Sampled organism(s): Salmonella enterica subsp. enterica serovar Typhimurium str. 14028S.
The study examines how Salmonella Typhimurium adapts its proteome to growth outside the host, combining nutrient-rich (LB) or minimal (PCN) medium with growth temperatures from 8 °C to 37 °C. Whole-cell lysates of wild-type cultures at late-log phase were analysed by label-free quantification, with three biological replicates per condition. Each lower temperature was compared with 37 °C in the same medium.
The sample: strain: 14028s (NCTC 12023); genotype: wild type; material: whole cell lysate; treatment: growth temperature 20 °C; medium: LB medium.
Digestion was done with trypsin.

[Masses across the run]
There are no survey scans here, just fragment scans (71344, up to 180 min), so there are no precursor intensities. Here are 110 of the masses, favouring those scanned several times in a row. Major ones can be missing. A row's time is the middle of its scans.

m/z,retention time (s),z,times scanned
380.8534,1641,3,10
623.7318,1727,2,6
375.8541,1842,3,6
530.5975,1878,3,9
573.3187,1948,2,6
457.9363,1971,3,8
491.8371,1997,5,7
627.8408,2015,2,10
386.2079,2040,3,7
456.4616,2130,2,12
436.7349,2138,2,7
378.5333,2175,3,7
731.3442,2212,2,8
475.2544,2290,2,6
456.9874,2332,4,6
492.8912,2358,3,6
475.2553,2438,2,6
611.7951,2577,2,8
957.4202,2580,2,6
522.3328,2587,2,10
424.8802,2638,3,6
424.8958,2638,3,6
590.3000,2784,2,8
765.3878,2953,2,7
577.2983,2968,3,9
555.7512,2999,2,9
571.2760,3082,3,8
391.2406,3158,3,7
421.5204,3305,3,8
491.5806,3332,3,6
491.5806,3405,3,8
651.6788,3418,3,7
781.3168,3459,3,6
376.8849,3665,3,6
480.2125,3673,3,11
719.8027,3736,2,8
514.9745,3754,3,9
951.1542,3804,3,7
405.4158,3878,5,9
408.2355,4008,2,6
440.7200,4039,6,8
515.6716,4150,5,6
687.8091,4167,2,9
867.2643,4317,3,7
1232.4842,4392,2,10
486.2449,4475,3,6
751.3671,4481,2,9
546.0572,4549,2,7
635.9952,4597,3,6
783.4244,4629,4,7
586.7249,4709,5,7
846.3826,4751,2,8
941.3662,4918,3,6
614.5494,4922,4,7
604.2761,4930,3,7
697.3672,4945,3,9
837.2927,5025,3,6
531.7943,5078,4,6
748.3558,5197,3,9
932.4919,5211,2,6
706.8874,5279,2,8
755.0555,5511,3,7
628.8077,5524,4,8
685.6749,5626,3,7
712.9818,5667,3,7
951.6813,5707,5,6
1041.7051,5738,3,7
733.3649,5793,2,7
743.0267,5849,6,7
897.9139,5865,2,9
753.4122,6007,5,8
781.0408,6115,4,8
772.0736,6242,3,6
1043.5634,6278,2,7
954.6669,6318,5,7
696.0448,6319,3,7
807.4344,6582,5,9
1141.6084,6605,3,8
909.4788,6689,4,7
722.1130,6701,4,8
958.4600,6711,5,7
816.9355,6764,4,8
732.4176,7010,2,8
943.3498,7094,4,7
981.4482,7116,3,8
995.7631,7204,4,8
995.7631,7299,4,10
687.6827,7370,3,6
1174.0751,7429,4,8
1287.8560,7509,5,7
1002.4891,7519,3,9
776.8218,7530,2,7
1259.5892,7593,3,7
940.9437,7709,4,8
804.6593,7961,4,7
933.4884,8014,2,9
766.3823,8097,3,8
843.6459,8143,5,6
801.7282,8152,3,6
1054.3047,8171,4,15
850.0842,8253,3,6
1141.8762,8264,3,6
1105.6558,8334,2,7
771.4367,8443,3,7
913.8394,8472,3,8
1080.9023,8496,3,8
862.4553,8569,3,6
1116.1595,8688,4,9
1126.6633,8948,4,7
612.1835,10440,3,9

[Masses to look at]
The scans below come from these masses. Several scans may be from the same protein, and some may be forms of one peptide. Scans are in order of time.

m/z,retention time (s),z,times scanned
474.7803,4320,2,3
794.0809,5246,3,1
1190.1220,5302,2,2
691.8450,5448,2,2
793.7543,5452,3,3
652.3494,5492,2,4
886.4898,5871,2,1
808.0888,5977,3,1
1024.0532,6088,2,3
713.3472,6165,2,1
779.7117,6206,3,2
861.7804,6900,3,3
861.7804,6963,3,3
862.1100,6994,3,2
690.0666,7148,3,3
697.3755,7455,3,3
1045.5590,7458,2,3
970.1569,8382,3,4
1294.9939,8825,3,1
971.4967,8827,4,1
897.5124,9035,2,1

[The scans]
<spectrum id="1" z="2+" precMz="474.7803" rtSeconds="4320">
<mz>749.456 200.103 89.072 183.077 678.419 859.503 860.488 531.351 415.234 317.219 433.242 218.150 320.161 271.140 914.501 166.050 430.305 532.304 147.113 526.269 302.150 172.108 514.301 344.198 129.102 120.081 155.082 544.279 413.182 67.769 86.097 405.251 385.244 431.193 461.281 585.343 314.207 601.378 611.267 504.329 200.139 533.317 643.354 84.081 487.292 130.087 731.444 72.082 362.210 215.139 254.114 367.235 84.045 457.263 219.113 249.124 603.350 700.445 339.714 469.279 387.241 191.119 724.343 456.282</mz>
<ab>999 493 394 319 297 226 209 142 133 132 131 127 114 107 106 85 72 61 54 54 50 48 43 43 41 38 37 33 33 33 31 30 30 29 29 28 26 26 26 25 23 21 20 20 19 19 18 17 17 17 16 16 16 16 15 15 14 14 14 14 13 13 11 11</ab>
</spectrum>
Annotated peaks: 147.113 = y1, 218.150 = y2, 317.219 = y3, 430.305 = y4, 531.351 = y5, 678.419 = y6, 339.714 = y6++, 749.456 = y7, 200.103 = b2, 271.140 = b3, 129.102 = y1-H2O, 130.087 = y1-NH3, 200.139 = y2-H2O, 731.444 = y7-H2O, 859.503 = y8-H2O, 860.488 = y8-NH3, 183.077 = b2-NH3, 254.114 = b3-NH3, 172.108 = a2, 191.119 = AF-CO internal, 215.139 = TL internal, 219.113 = AF internal, 249.124 = FT internal, 302.150 = AFT-H2O internal, 314.207 = TLV internal, 320.161 = AFT internal, 344.198 = FTL-H2O internal, 362.210 = FTL internal, 385.244 = TLVA internal, 433.242 = AFTL internal, 72.082 = imm. V, 84.045 = imm. Q-NH3, 84.081 = imm. K-NH3, 86.097 = imm. L/I, 120.081 = imm. F
Best candidate: AQAFTLVAK, probability 0.99

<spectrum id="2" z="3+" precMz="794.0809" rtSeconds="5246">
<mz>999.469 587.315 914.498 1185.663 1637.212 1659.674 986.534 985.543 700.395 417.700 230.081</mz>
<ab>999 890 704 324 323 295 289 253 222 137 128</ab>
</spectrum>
Annotated peaks: 587.315 = y6, 700.395 = y7, 914.498 = y9, 985.543 = y10, 1185.663 = y12, 999.469 = b9
Best candidate: SQTVHFQGNPVTVAN(+0.98)VIPQAGSK, probability 0.85

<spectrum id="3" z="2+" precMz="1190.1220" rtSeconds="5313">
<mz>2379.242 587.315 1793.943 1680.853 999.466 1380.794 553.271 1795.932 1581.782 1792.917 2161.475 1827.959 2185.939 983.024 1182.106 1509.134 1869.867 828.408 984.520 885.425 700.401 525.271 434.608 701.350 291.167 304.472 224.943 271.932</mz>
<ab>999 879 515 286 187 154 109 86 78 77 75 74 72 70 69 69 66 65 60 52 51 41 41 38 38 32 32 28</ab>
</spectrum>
Against scan 2, this peptide measures about 0.99 Da lighter. Shared peaks include that scan's b9, y6 and y7.
Annotated peaks: 291.167 = y3, 587.315 = y6, 700.401 = y7, 1380.794 = y14, 553.271 = b5, 828.408 = b7, 885.425 = b8, 999.466 = b9, 1792.917 = b17, 2379.242 = precursor
Best candidate: SQTVHFQGNPVTVANVIPQAGSK, probability 0.90

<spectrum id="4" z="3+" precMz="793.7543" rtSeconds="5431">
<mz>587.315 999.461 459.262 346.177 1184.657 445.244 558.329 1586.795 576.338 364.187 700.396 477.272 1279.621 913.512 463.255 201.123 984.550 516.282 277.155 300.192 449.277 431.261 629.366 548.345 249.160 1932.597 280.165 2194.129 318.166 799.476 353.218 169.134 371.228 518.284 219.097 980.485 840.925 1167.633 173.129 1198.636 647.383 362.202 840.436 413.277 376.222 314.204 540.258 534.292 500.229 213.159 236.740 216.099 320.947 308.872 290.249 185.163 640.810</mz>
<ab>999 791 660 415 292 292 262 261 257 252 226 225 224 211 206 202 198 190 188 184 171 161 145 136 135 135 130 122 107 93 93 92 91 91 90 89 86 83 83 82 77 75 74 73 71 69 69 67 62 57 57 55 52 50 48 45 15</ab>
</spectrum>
The same neutral mass as scan 3, at another charge, but 2 min later. Shared peaks include that scan's b9, y6 and y7.
Annotated peaks: 362.202 = y4, 587.315 = y6, 700.396 = y7, 799.476 = y8, 913.512 = y9, 984.550 = y10, 1184.657 = y12, 216.099 = b2, 999.461 = b9, 500.229 = b9++, 840.436 = b16++, 1167.633 = y12-NH3, 540.258 = b10-NH3++, 1279.621 = b12-NH3, 300.192 = VTV internal, 371.228 = VTVA internal
Best candidate: SQTVHFQGNPVTVANVIPQAGSK, probability 0.90

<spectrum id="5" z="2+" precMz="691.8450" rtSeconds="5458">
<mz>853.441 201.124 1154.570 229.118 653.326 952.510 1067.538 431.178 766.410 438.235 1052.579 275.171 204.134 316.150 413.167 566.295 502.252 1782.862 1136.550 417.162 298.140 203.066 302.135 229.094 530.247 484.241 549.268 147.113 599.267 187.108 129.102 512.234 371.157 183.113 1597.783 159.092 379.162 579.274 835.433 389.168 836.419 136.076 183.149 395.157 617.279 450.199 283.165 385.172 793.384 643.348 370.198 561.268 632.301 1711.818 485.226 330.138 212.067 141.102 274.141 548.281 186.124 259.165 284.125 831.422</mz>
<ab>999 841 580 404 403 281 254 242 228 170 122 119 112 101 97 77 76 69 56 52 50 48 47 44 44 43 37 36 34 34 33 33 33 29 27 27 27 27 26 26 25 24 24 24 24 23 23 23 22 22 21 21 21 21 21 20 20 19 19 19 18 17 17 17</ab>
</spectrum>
Annotated peaks: 147.113 = y1, 204.134 = y2, 275.171 = y3, 438.235 = y4, 566.295 = y5, 653.326 = y6, 766.410 = y7, 853.441 = y8, 952.510 = y9, 1067.538 = y10, 1154.570 = y11, 229.118 = b2, 316.150 = b3, 431.178 = b4, 530.247 = b5, 617.279 = b6, 129.102 = y1-H2O, 186.124 = y2-H2O, 187.108 = y2-NH3, 549.268 = y5-NH3, 835.433 = y8-H2O, 836.419 = y8-NH3, 1136.550 = y11-H2O, 298.140 = b3-H2O, 413.167 = b4-H2O, 512.234 = b5-H2O, 599.267 = b6-H2O, 201.124 = a2, 502.252 = a5, 203.066 = SD internal, 284.125 = SDV-H2O internal, 302.135 = SDV internal, 379.162 = SQY internal, 389.168 = SDVS internal, 450.199 = SQYA internal, 136.076 = imm. Y
Best candidate: DLSDVSLSQYAGK, probability 0.99

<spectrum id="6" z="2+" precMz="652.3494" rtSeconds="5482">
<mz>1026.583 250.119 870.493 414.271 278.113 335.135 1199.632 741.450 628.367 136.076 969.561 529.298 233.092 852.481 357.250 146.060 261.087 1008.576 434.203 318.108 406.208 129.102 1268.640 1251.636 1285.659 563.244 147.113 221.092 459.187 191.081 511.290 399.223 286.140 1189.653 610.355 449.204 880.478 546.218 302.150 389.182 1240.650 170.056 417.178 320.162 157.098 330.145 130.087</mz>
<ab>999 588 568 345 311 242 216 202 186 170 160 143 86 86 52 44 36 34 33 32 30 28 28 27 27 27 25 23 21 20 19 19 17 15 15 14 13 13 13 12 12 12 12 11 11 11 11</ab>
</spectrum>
Annotated peaks: 147.113 = y1, 357.250 = y3, 414.271 = y4, 529.298 = y5, 628.367 = y6, 741.450 = y7, 870.493 = y8, 969.561 = y9, 1026.583 = y10, 1189.653 = y11, 278.113 = b2, 335.135 = b3, 434.203 = b4, 563.244 = b5, 129.102 = y1-H2O, 130.087 = y1-NH3, 511.290 = y5-H2O, 610.355 = y6-H2O, 852.481 = y8-H2O, 1008.576 = y10-H2O, 261.087 = b2-NH3, 318.108 = b3-NH3, 417.178 = b4-NH3, 546.218 = b5-NH3, 250.119 = a2, 406.208 = a4, 157.098 = GV internal, 221.092 = YG internal, 286.140 = GVE internal, 320.162 = YGV internal, 399.223 = GVEI internal, 449.204 = YGVE internal, 136.076 = imm. Y
Best candidate: NYGVEIVDGPLK, probability 0.99

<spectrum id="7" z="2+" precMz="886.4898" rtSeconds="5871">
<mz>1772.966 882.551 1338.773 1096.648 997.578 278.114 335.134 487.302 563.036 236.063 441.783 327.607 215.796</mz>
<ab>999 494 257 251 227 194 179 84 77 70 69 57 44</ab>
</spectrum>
Relative to scan 6, this peptide measures about 468.28 Da heavier. Shared peaks include scan 6's b2 and b3. Shifted by that mass: scan 6's y4 to 882.551 (y9 here), y5 to 997.578 (y10 here), y6 to 1096.648 (y11 here), y8 to 1338.773 (y13 here).
Annotated peaks: 487.302 = y5, 882.551 = y9, 441.783 = y9++, 997.578 = y10, 1096.648 = y11, 1338.773 = y13, 278.114 = b2, 335.134 = b3
Best candidate: NYGVEIVDGPLKGLAAR, probability 0.90

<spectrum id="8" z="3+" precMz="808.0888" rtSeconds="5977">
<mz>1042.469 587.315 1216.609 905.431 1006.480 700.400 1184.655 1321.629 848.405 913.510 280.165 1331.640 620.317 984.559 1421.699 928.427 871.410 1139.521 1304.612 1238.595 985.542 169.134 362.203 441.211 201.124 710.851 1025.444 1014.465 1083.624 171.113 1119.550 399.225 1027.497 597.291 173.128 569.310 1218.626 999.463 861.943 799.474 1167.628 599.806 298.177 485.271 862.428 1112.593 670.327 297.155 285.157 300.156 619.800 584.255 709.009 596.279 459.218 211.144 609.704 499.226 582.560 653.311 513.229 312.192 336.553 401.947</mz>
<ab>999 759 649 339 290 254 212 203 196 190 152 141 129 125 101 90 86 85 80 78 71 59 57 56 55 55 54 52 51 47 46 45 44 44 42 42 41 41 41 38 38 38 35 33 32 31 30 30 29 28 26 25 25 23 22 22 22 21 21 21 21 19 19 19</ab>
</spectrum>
Against scan 4, this peptide measures about 43.00 Da heavier. The peaks in common include scan 4's y4, y6, y7, y8, y9, y10 and y12. Moved by the same mass, divided by the ion's charge: scan 4's b9 to 1042.469, b16++ to 861.943.
Annotated peaks: 362.203 = y4, 587.315 = y6, 700.400 = y7, 799.474 = y8, 913.510 = y9, 984.559 = y10, 1083.624 = y11, 1184.655 = y12, 459.218 = b4, 596.279 = b5, 871.410 = b7, 928.427 = b8, 1042.469 = b9, 1139.521 = b10, 1238.595 = b11, 619.800 = b11++, 670.327 = b12++, 861.943 = b16++, 569.310 = y6-H2O, 285.157 = y6-H2O++, 1167.628 = y12-NH3, 441.211 = b4-H2O, 1025.444 = b9-NH3, 513.229 = b9-NH3++, 1321.629 = b12-H2O, 1421.699 = b13-NH3, 710.851 = b13-H2O++, 171.113 = VA internal, 173.128 = TV-CO internal, 201.124 = TV internal, 211.144 = IP internal, 280.165 = PVT-H2O internal, 297.155 = PQA internal, 298.177 = PVT internal
Best candidate: (+43.01)-SQTVHFQGNPVTVANVIPQAGSK, probability 0.70

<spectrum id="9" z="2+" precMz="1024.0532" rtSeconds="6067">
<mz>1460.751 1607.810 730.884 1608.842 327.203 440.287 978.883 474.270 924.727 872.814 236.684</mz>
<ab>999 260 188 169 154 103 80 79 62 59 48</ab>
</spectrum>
Annotated peaks: 1460.751 = y14, 730.884 = y14++, 1607.810 = y15, 327.203 = b3, 440.287 = b4
Best candidate: VLNIFPSIDTGVC(+57.02)AASVRK, probability 0.60

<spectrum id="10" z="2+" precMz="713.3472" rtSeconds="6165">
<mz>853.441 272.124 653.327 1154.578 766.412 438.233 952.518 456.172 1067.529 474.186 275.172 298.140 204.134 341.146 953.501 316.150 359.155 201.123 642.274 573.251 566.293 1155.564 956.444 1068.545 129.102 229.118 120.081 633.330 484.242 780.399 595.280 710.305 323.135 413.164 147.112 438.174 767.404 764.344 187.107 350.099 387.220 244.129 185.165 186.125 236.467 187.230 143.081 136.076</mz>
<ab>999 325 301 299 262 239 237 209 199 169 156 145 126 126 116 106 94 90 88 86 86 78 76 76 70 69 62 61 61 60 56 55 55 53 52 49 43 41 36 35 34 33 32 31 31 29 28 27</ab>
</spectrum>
Compared with scan 5, the neutral mass is about 43.00 Da heavier. The peaks in common include that scan's y4, y5, y6, y7, y8, y9, y10 and y11. Moved by the same mass: that scan's b2 to 272.124, b3 to 359.155, b4 to 474.186, b5 to 573.251.
Annotated peaks: 147.112 = y1, 204.134 = y2, 275.172 = y3, 438.233 = y4, 566.293 = y5, 653.327 = y6, 766.412 = y7, 853.441 = y8, 952.518 = y9, 1067.529 = y10, 1154.578 = y11, 272.124 = b2, 359.155 = b3, 474.186 = b4, 573.251 = b5, 129.102 = y1-H2O, 186.125 = y2-H2O, 187.107 = y2-NH3, 341.146 = b3-H2O, 456.172 = b4-H2O, 642.274 = b6-H2O, 244.129 = a2, 201.123 = LS internal, 298.140 = LSD-H2O internal, 316.150 = LSD internal, 136.076 = imm. Y
Best candidate: (+43.01)-DLSDVSLSQYAGK, probability 0.85

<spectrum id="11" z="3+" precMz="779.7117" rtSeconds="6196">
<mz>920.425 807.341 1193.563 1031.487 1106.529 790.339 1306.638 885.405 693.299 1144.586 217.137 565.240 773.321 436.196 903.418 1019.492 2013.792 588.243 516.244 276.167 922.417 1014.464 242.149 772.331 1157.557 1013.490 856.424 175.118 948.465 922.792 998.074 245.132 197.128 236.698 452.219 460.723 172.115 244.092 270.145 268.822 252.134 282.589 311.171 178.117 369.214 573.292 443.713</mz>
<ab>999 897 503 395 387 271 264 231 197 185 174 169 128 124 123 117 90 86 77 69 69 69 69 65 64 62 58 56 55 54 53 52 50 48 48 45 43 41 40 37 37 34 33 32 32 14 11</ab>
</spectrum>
Annotated peaks: 175.118 = y1, 276.167 = y2, 436.196 = y3, 565.240 = y4, 693.299 = y5, 807.341 = y6, 920.425 = y7, 460.723 = y7++, 1019.492 = y8, 1106.529 = y9, 1193.563 = y10, 1306.638 = y11, 245.132 = b2, 588.243 = b5, 790.339 = b7, 903.418 = b8, 1031.487 = b9, 772.331 = b7-H2O, 773.321 = b7-NH3, 885.405 = b8-H2O, 1014.464 = b9-NH3, 217.137 = a2, 242.149 = LQ internal
Best candidate: MINNDTTLQLSSVLNQEC(+57.02)TR, probability 0.99

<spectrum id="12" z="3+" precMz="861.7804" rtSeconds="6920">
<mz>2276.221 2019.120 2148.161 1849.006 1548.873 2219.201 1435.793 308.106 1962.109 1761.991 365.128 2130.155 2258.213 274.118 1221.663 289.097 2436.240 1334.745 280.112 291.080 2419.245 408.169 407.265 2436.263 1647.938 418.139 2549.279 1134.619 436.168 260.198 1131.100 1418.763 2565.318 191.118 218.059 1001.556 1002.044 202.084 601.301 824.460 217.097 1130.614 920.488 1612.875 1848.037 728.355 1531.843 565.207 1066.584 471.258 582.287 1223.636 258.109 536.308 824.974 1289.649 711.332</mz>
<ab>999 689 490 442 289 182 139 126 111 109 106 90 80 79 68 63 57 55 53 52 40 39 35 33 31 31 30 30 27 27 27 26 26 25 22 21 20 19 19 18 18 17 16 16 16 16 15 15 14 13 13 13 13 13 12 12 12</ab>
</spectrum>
Annotated peaks: 260.198 = y2, 407.265 = y3, 536.308 = y4, 920.488 = y7, 1134.619 = y9, 1221.663 = y10, 1334.745 = y11, 1435.793 = y12, 1548.873 = y13, 1647.938 = y14, 1761.991 = y15, 1849.006 = y16, 1962.109 = y17, 2019.120 = y18, 2148.161 = y19, 2219.201 = y20, 2276.221 = y21, 2436.263 = y22, 308.106 = b2, 365.128 = b3, 436.168 = b4, 565.207 = b5, 1418.763 = y12-NH3, 1531.843 = y13-NH3, 1001.556 = y18-NH3++, 2130.155 = y19-H2O, 2258.213 = y21-H2O, 280.112 = a2, 408.169 = a4, 202.084 = SN internal, 218.059 = C(+57.02)G internal, 258.109 = GAE internal, 289.097 = C(+57.02)GA internal, 418.139 = C(+57.02)GAE internal
Best candidate: FC(+57.02)GAEGLSNVITLSTLRNNEFLK, probability 0.99

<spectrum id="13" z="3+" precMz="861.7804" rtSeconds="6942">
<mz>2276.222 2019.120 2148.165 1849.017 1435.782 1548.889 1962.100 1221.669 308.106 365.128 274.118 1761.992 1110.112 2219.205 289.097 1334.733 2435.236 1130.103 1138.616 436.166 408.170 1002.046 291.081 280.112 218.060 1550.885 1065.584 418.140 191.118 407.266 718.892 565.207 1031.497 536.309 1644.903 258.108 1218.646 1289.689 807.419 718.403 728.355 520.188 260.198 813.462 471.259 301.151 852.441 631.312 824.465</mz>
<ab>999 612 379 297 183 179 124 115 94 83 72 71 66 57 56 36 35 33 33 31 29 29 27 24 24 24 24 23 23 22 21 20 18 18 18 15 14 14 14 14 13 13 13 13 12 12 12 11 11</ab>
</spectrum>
Same precursor as scan 12 and at about the same time. The peaks in common include scan 12's y13, y15, y16, y17, y18, y19, y20 and y21.
Annotated peaks: 260.198 = y2, 407.266 = y3, 536.309 = y4, 1221.669 = y10, 1334.733 = y11, 1435.782 = y12, 718.403 = y12++, 1548.889 = y13, 824.465 = y14++, 1761.992 = y15, 1849.017 = y16, 1962.100 = y17, 2019.120 = y18, 2148.165 = y19, 2219.205 = y20, 1110.112 = y20++, 2276.222 = y21, 1138.616 = y21++, 1218.646 = y22++, 308.106 = b2, 365.128 = b3, 436.166 = b4, 565.207 = b5, 1065.584 = y19-H2O++, 1130.103 = y21-NH3++, 280.112 = a2, 408.170 = a4, 218.060 = C(+57.02)G internal, 258.108 = GAE internal, 289.097 = C(+57.02)GA internal, 301.151 = SNV internal, 418.140 = C(+57.02)GAE internal
Best candidate: FC(+57.02)GAEGLSNVITLSTLRNNEFLK, probability 0.99

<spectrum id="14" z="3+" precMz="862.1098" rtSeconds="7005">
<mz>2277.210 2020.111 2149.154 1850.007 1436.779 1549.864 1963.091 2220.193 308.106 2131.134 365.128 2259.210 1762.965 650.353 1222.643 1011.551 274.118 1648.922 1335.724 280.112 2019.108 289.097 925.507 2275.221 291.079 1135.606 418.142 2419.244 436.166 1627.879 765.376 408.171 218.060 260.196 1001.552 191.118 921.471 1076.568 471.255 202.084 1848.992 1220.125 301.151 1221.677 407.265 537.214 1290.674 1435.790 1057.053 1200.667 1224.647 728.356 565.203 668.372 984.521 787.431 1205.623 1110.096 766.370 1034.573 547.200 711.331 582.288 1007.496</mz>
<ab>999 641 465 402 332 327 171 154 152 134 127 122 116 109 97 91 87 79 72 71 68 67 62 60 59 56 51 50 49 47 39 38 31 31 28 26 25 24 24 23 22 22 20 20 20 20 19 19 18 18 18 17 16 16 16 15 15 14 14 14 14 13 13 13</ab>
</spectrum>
Compared with scan 12, this peptide measures about 0.99 Da heavier. Recurring here: that scan's b2, b3, b4, b5, y2 and y3. Moved by the same mass: scan 12's y7 to 921.471, y9 to 1135.606, y10 to 1222.643, y11 to 1335.724, y12 to 1436.779.
Annotated peaks: 260.196 = y2, 407.265 = y3, 650.353 = y5, 765.376 = y6, 921.471 = y7, 1034.573 = y8, 1135.606 = y9, 1222.643 = y10, 1335.724 = y11, 668.372 = y11++, 1436.779 = y12, 1549.864 = y13, 1648.922 = y14, 1762.965 = y15, 1850.007 = y16, 925.507 = y16++, 1963.091 = y17, 2020.111 = y18, 2149.154 = y19, 2220.193 = y20, 2277.210 = y21, 308.106 = b2, 365.128 = b3, 436.166 = b4, 565.203 = b5, 1205.623 = y10-NH3, 1001.552 = y18-H2O++, 2131.134 = y19-H2O, 2259.210 = y21-H2O, 2419.244 = y22-H2O, 547.200 = b5-H2O, 280.112 = a2, 408.171 = a4, 537.214 = a5, 202.084 = SN internal, 218.060 = C(+57.02)G internal, 289.097 = C(+57.02)GA internal, 301.151 = SNV internal, 418.142 = C(+57.02)GAE internal
Best candidate: FC(+57.02)GAEGLSNVITLSTLRN(+0.98)NEFLK, probability 0.95

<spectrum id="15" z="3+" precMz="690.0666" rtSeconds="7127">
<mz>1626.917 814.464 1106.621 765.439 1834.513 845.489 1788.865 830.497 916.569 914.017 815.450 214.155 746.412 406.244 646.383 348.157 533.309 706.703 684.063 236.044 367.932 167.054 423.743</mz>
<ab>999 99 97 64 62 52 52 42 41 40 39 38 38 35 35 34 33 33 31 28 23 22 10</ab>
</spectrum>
Annotated peaks: 533.309 = y4, 646.383 = y5, 830.497 = y7, 1106.621 = y9, 765.439 = y13++, 1626.917 = y14, 914.017 = y16++, 746.412 = b7-H2O, 845.489 = b8-H2O, 214.155 = a2, 684.063 = precursor-H2O+++, 348.157 = FEA internal
Best candidate: QLSLPPQVVFEAILTREK, probability 0.90

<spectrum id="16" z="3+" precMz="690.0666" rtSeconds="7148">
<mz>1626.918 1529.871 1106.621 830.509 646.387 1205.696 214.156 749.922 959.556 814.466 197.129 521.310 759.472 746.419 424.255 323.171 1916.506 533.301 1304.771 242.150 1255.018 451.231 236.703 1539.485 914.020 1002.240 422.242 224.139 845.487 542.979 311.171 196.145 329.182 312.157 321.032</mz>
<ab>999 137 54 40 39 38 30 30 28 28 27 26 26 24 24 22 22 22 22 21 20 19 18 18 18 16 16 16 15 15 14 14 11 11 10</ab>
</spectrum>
The same precursor as scan 15 and at about the same time. Recurring here: that scan's y4, y5, y7, y9, y14 and y16++.
Annotated peaks: 533.301 = y4, 646.387 = y5, 759.472 = y6, 830.509 = y7, 959.556 = y8, 1106.621 = y9, 1205.696 = y10, 1304.771 = y11, 1529.871 = y13, 1626.918 = y14, 914.020 = y16++, 242.150 = b2, 329.182 = b3, 224.139 = b2-H2O, 311.171 = b3-H2O, 312.157 = b3-NH3, 424.255 = b4-H2O, 521.310 = b5-H2O, 746.419 = b7-H2O, 845.487 = b8-H2O, 214.156 = a2, 323.171 = PPQ internal, 422.242 = PPQV internal
Best candidate: QLSLPPQVVFEAILTREK, probability 0.99

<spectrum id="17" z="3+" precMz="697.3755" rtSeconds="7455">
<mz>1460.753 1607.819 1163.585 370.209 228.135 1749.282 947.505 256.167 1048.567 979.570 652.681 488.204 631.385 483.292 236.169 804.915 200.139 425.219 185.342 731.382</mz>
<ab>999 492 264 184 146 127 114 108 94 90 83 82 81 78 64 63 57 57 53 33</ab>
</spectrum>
Annotated peaks: 631.385 = y6, 947.505 = y9, 1048.567 = y10, 1163.585 = y11, 1460.753 = y14, 1607.819 = y15, 256.167 = b2, 370.209 = b3, 483.292 = b4, 200.139 = LN-CO internal, 228.135 = LN internal
Best candidate: (+43.01)-VLNIFPSIDTGVC(+57.02)AASVRK, probability 0.40

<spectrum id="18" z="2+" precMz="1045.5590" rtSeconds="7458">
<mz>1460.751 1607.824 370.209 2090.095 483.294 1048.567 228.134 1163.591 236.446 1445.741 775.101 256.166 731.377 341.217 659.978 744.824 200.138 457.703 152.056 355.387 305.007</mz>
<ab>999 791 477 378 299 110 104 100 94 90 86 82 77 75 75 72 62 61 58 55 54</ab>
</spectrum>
Annotated peaks: 1048.567 = y10, 1163.591 = y11, 1460.751 = y14, 1607.824 = y15, 256.166 = b2, 370.209 = b3, 483.294 = b4, 200.138 = LN-CO internal, 228.134 = LN internal, 341.217 = LNI internal
Best candidate: (+43.01)-VLNIFPSIDTGVC(+57.02)AASVRK, probability 0.40

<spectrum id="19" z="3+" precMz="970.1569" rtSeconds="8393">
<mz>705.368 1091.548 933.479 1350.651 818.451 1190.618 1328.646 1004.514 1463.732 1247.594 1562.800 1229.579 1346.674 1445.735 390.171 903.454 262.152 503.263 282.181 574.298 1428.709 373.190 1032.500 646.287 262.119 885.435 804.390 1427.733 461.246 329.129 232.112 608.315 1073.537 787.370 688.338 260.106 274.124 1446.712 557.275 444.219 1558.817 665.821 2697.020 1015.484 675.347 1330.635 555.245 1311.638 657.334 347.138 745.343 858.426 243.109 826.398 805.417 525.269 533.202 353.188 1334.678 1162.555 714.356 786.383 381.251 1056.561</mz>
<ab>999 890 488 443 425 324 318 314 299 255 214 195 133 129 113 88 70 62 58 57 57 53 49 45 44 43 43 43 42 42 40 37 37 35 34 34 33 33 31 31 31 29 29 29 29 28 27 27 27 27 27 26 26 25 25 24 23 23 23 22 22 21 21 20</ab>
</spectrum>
Annotated peaks: 262.152 = y2, 461.246 = y4, 608.315 = y5, 705.368 = y6, 353.188 = y6++, 818.451 = y7, 933.479 = y8, 1004.514 = y9, 1091.548 = y10, 1190.618 = y11, 1350.651 = y12, 1463.732 = y13, 1562.800 = y14, 262.119 = b2, 503.263 = b4, 574.298 = b5, 675.347 = b6, 804.390 = b7, 903.454 = b8, 1032.500 = b9, 1247.594 = b11, 1445.735 = b13, 1558.817 = b14, 444.219 = y4-NH3, 688.338 = y6-NH3, 1073.537 = y10-H2O, 1446.712 = y13-NH3, 557.275 = b5-NH3, 657.334 = b6-H2O, 786.383 = b7-H2O, 787.370 = b7-NH3, 1229.579 = b11-H2O, 1328.646 = b12-H2O, 1428.709 = b13-NH3, 232.112 = C(+57.02)V-CO internal, 243.109 = NQ internal, 260.106 = C(+57.02)V internal, 274.124 = LC(+57.02) internal, 329.129 = C(+57.02)VS-H2O internal, 347.138 = C(+57.02)VS internal, 373.190 = VLC(+57.02) internal
Best candidate: FNQLATEVENTVVLC(+57.02)VSADLPFAQSR, probability 0.99

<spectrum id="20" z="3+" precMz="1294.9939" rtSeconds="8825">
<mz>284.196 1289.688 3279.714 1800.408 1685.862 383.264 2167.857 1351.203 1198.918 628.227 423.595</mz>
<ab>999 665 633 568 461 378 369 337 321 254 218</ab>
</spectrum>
Annotated peaks: 1289.688 = y12, 1351.203 = y24++, 1800.408 = y32++, 284.196 = b3, 383.264 = b4
Best candidate: AVIVLDENDNVIFSQLVDEITHEPDYDAALNVLKA, probability 0.60

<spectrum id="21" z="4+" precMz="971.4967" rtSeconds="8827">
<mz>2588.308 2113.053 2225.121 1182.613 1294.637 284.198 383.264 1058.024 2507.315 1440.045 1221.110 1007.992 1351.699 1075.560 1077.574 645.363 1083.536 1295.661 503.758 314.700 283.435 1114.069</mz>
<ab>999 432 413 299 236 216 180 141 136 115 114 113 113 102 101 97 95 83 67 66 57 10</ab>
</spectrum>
Annotated peaks: 1077.574 = y10, 2113.053 = y19, 1221.110 = y22++, 2588.308 = y23, 1294.637 = y23++, 284.198 = b3, 383.264 = b4, 1083.536 = b10, 1182.613 = b11, 1295.661 = b12
Best candidate: AVIVLDENDNVIFSQLVDEITHEPDYDAALNVLKA, probability 0.60

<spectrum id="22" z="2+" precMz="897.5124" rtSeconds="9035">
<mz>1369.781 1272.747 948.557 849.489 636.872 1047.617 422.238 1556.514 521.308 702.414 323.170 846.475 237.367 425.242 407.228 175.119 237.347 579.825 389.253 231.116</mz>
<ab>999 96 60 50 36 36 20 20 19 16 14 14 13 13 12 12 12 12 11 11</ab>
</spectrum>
Annotated peaks: 175.119 = y1, 389.253 = y3, 702.414 = y6, 849.489 = y7, 948.557 = y8, 1047.617 = y9, 1272.747 = y11, 636.872 = y11++, 1369.781 = y12, 425.242 = b4, 846.475 = b8, 579.825 = y10-NH3++, 407.228 = b4-H2O, 323.170 = PPQ internal, 521.308 = PPQVV internal
Best candidate: (-17.03)-QLSLPPQVVFEAILTR, probability 0.99

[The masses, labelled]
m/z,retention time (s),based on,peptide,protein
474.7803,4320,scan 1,AQAFTLVAK,tpx
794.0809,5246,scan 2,SQTVHFQGNPVTVAN(+0.98)VIPQAGSK,tpx
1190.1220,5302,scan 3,SQTVHFQGNPVTVANVIPQAGSK,tpx
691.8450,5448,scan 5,DLSDVSLSQYAGK,tpx
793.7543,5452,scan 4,SQTVHFQGNPVTVANVIPQAGSK,tpx
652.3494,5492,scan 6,NYGVEIVDGPLK,tpx
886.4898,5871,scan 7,NYGVEIVDGPLKGLAAR,tpx
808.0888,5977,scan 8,(+43.01)-SQTVHFQGNPVTVANVIPQAGSK (uncertain),"tpx, if the peptide is right"
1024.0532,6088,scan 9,VLNIFPSIDTGVC(+57.02)AASVRK (uncertain),"tpx, if the peptide is right"
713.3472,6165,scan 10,(+43.01)-DLSDVSLSQYAGK,tpx
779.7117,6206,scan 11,MINNDTTLQLSSVLNQEC(+57.02)TR,ptsN
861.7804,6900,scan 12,FC(+57.02)GAEGLSNVITLSTLRNNEFLK,tpx
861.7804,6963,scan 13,FC(+57.02)GAEGLSNVITLSTLRNNEFLK,tpx
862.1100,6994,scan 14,FC(+57.02)GAEGLSNVITLSTLRN(+0.98)NEFLK,tpx
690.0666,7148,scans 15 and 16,QLSLPPQVVFEAILTREK,ptsN
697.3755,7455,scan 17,(+43.01)-VLNIFPSIDTGVC(+57.02)AASVRK (only a guess),"tpx, if the peptide is right"
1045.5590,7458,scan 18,(+43.01)-VLNIFPSIDTGVC(+57.02)AASVRK (only a guess),"tpx, if the peptide is right"
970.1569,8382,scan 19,FNQLATEVENTVVLC(+57.02)VSADLPFAQSR,tpx
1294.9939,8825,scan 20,AVIVLDENDNVIFSQLVDEITHEPDYDAALNVLKA (uncertain),"tpx, if the peptide is right"
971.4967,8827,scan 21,AVIVLDENDNVIFSQLVDEITHEPDYDAALNVLKA (uncertain),"tpx, if the peptide is right"
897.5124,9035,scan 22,(-17.03)-QLSLPPQVVFEAILTR,ptsN

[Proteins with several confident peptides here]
- Scans 1, 2, 3, 4, 5, 6, 7, 10, 12, 13, 14 and 19: 7 peptides of Thiol peroxidase (tpx, Q8ZP65). These scans cover residues 2-46 and 68-133 of its 168 residues. Scans 8, 9, 17, 18, 20 and 21 may belong here too.
- Scans 11, 15, 16 and 22: 3 peptides of Nitrogen regulatory protein (ptsN, A0A0F6B7A9). These scans cover residues 1-20 and 42-59 of its 163 residues.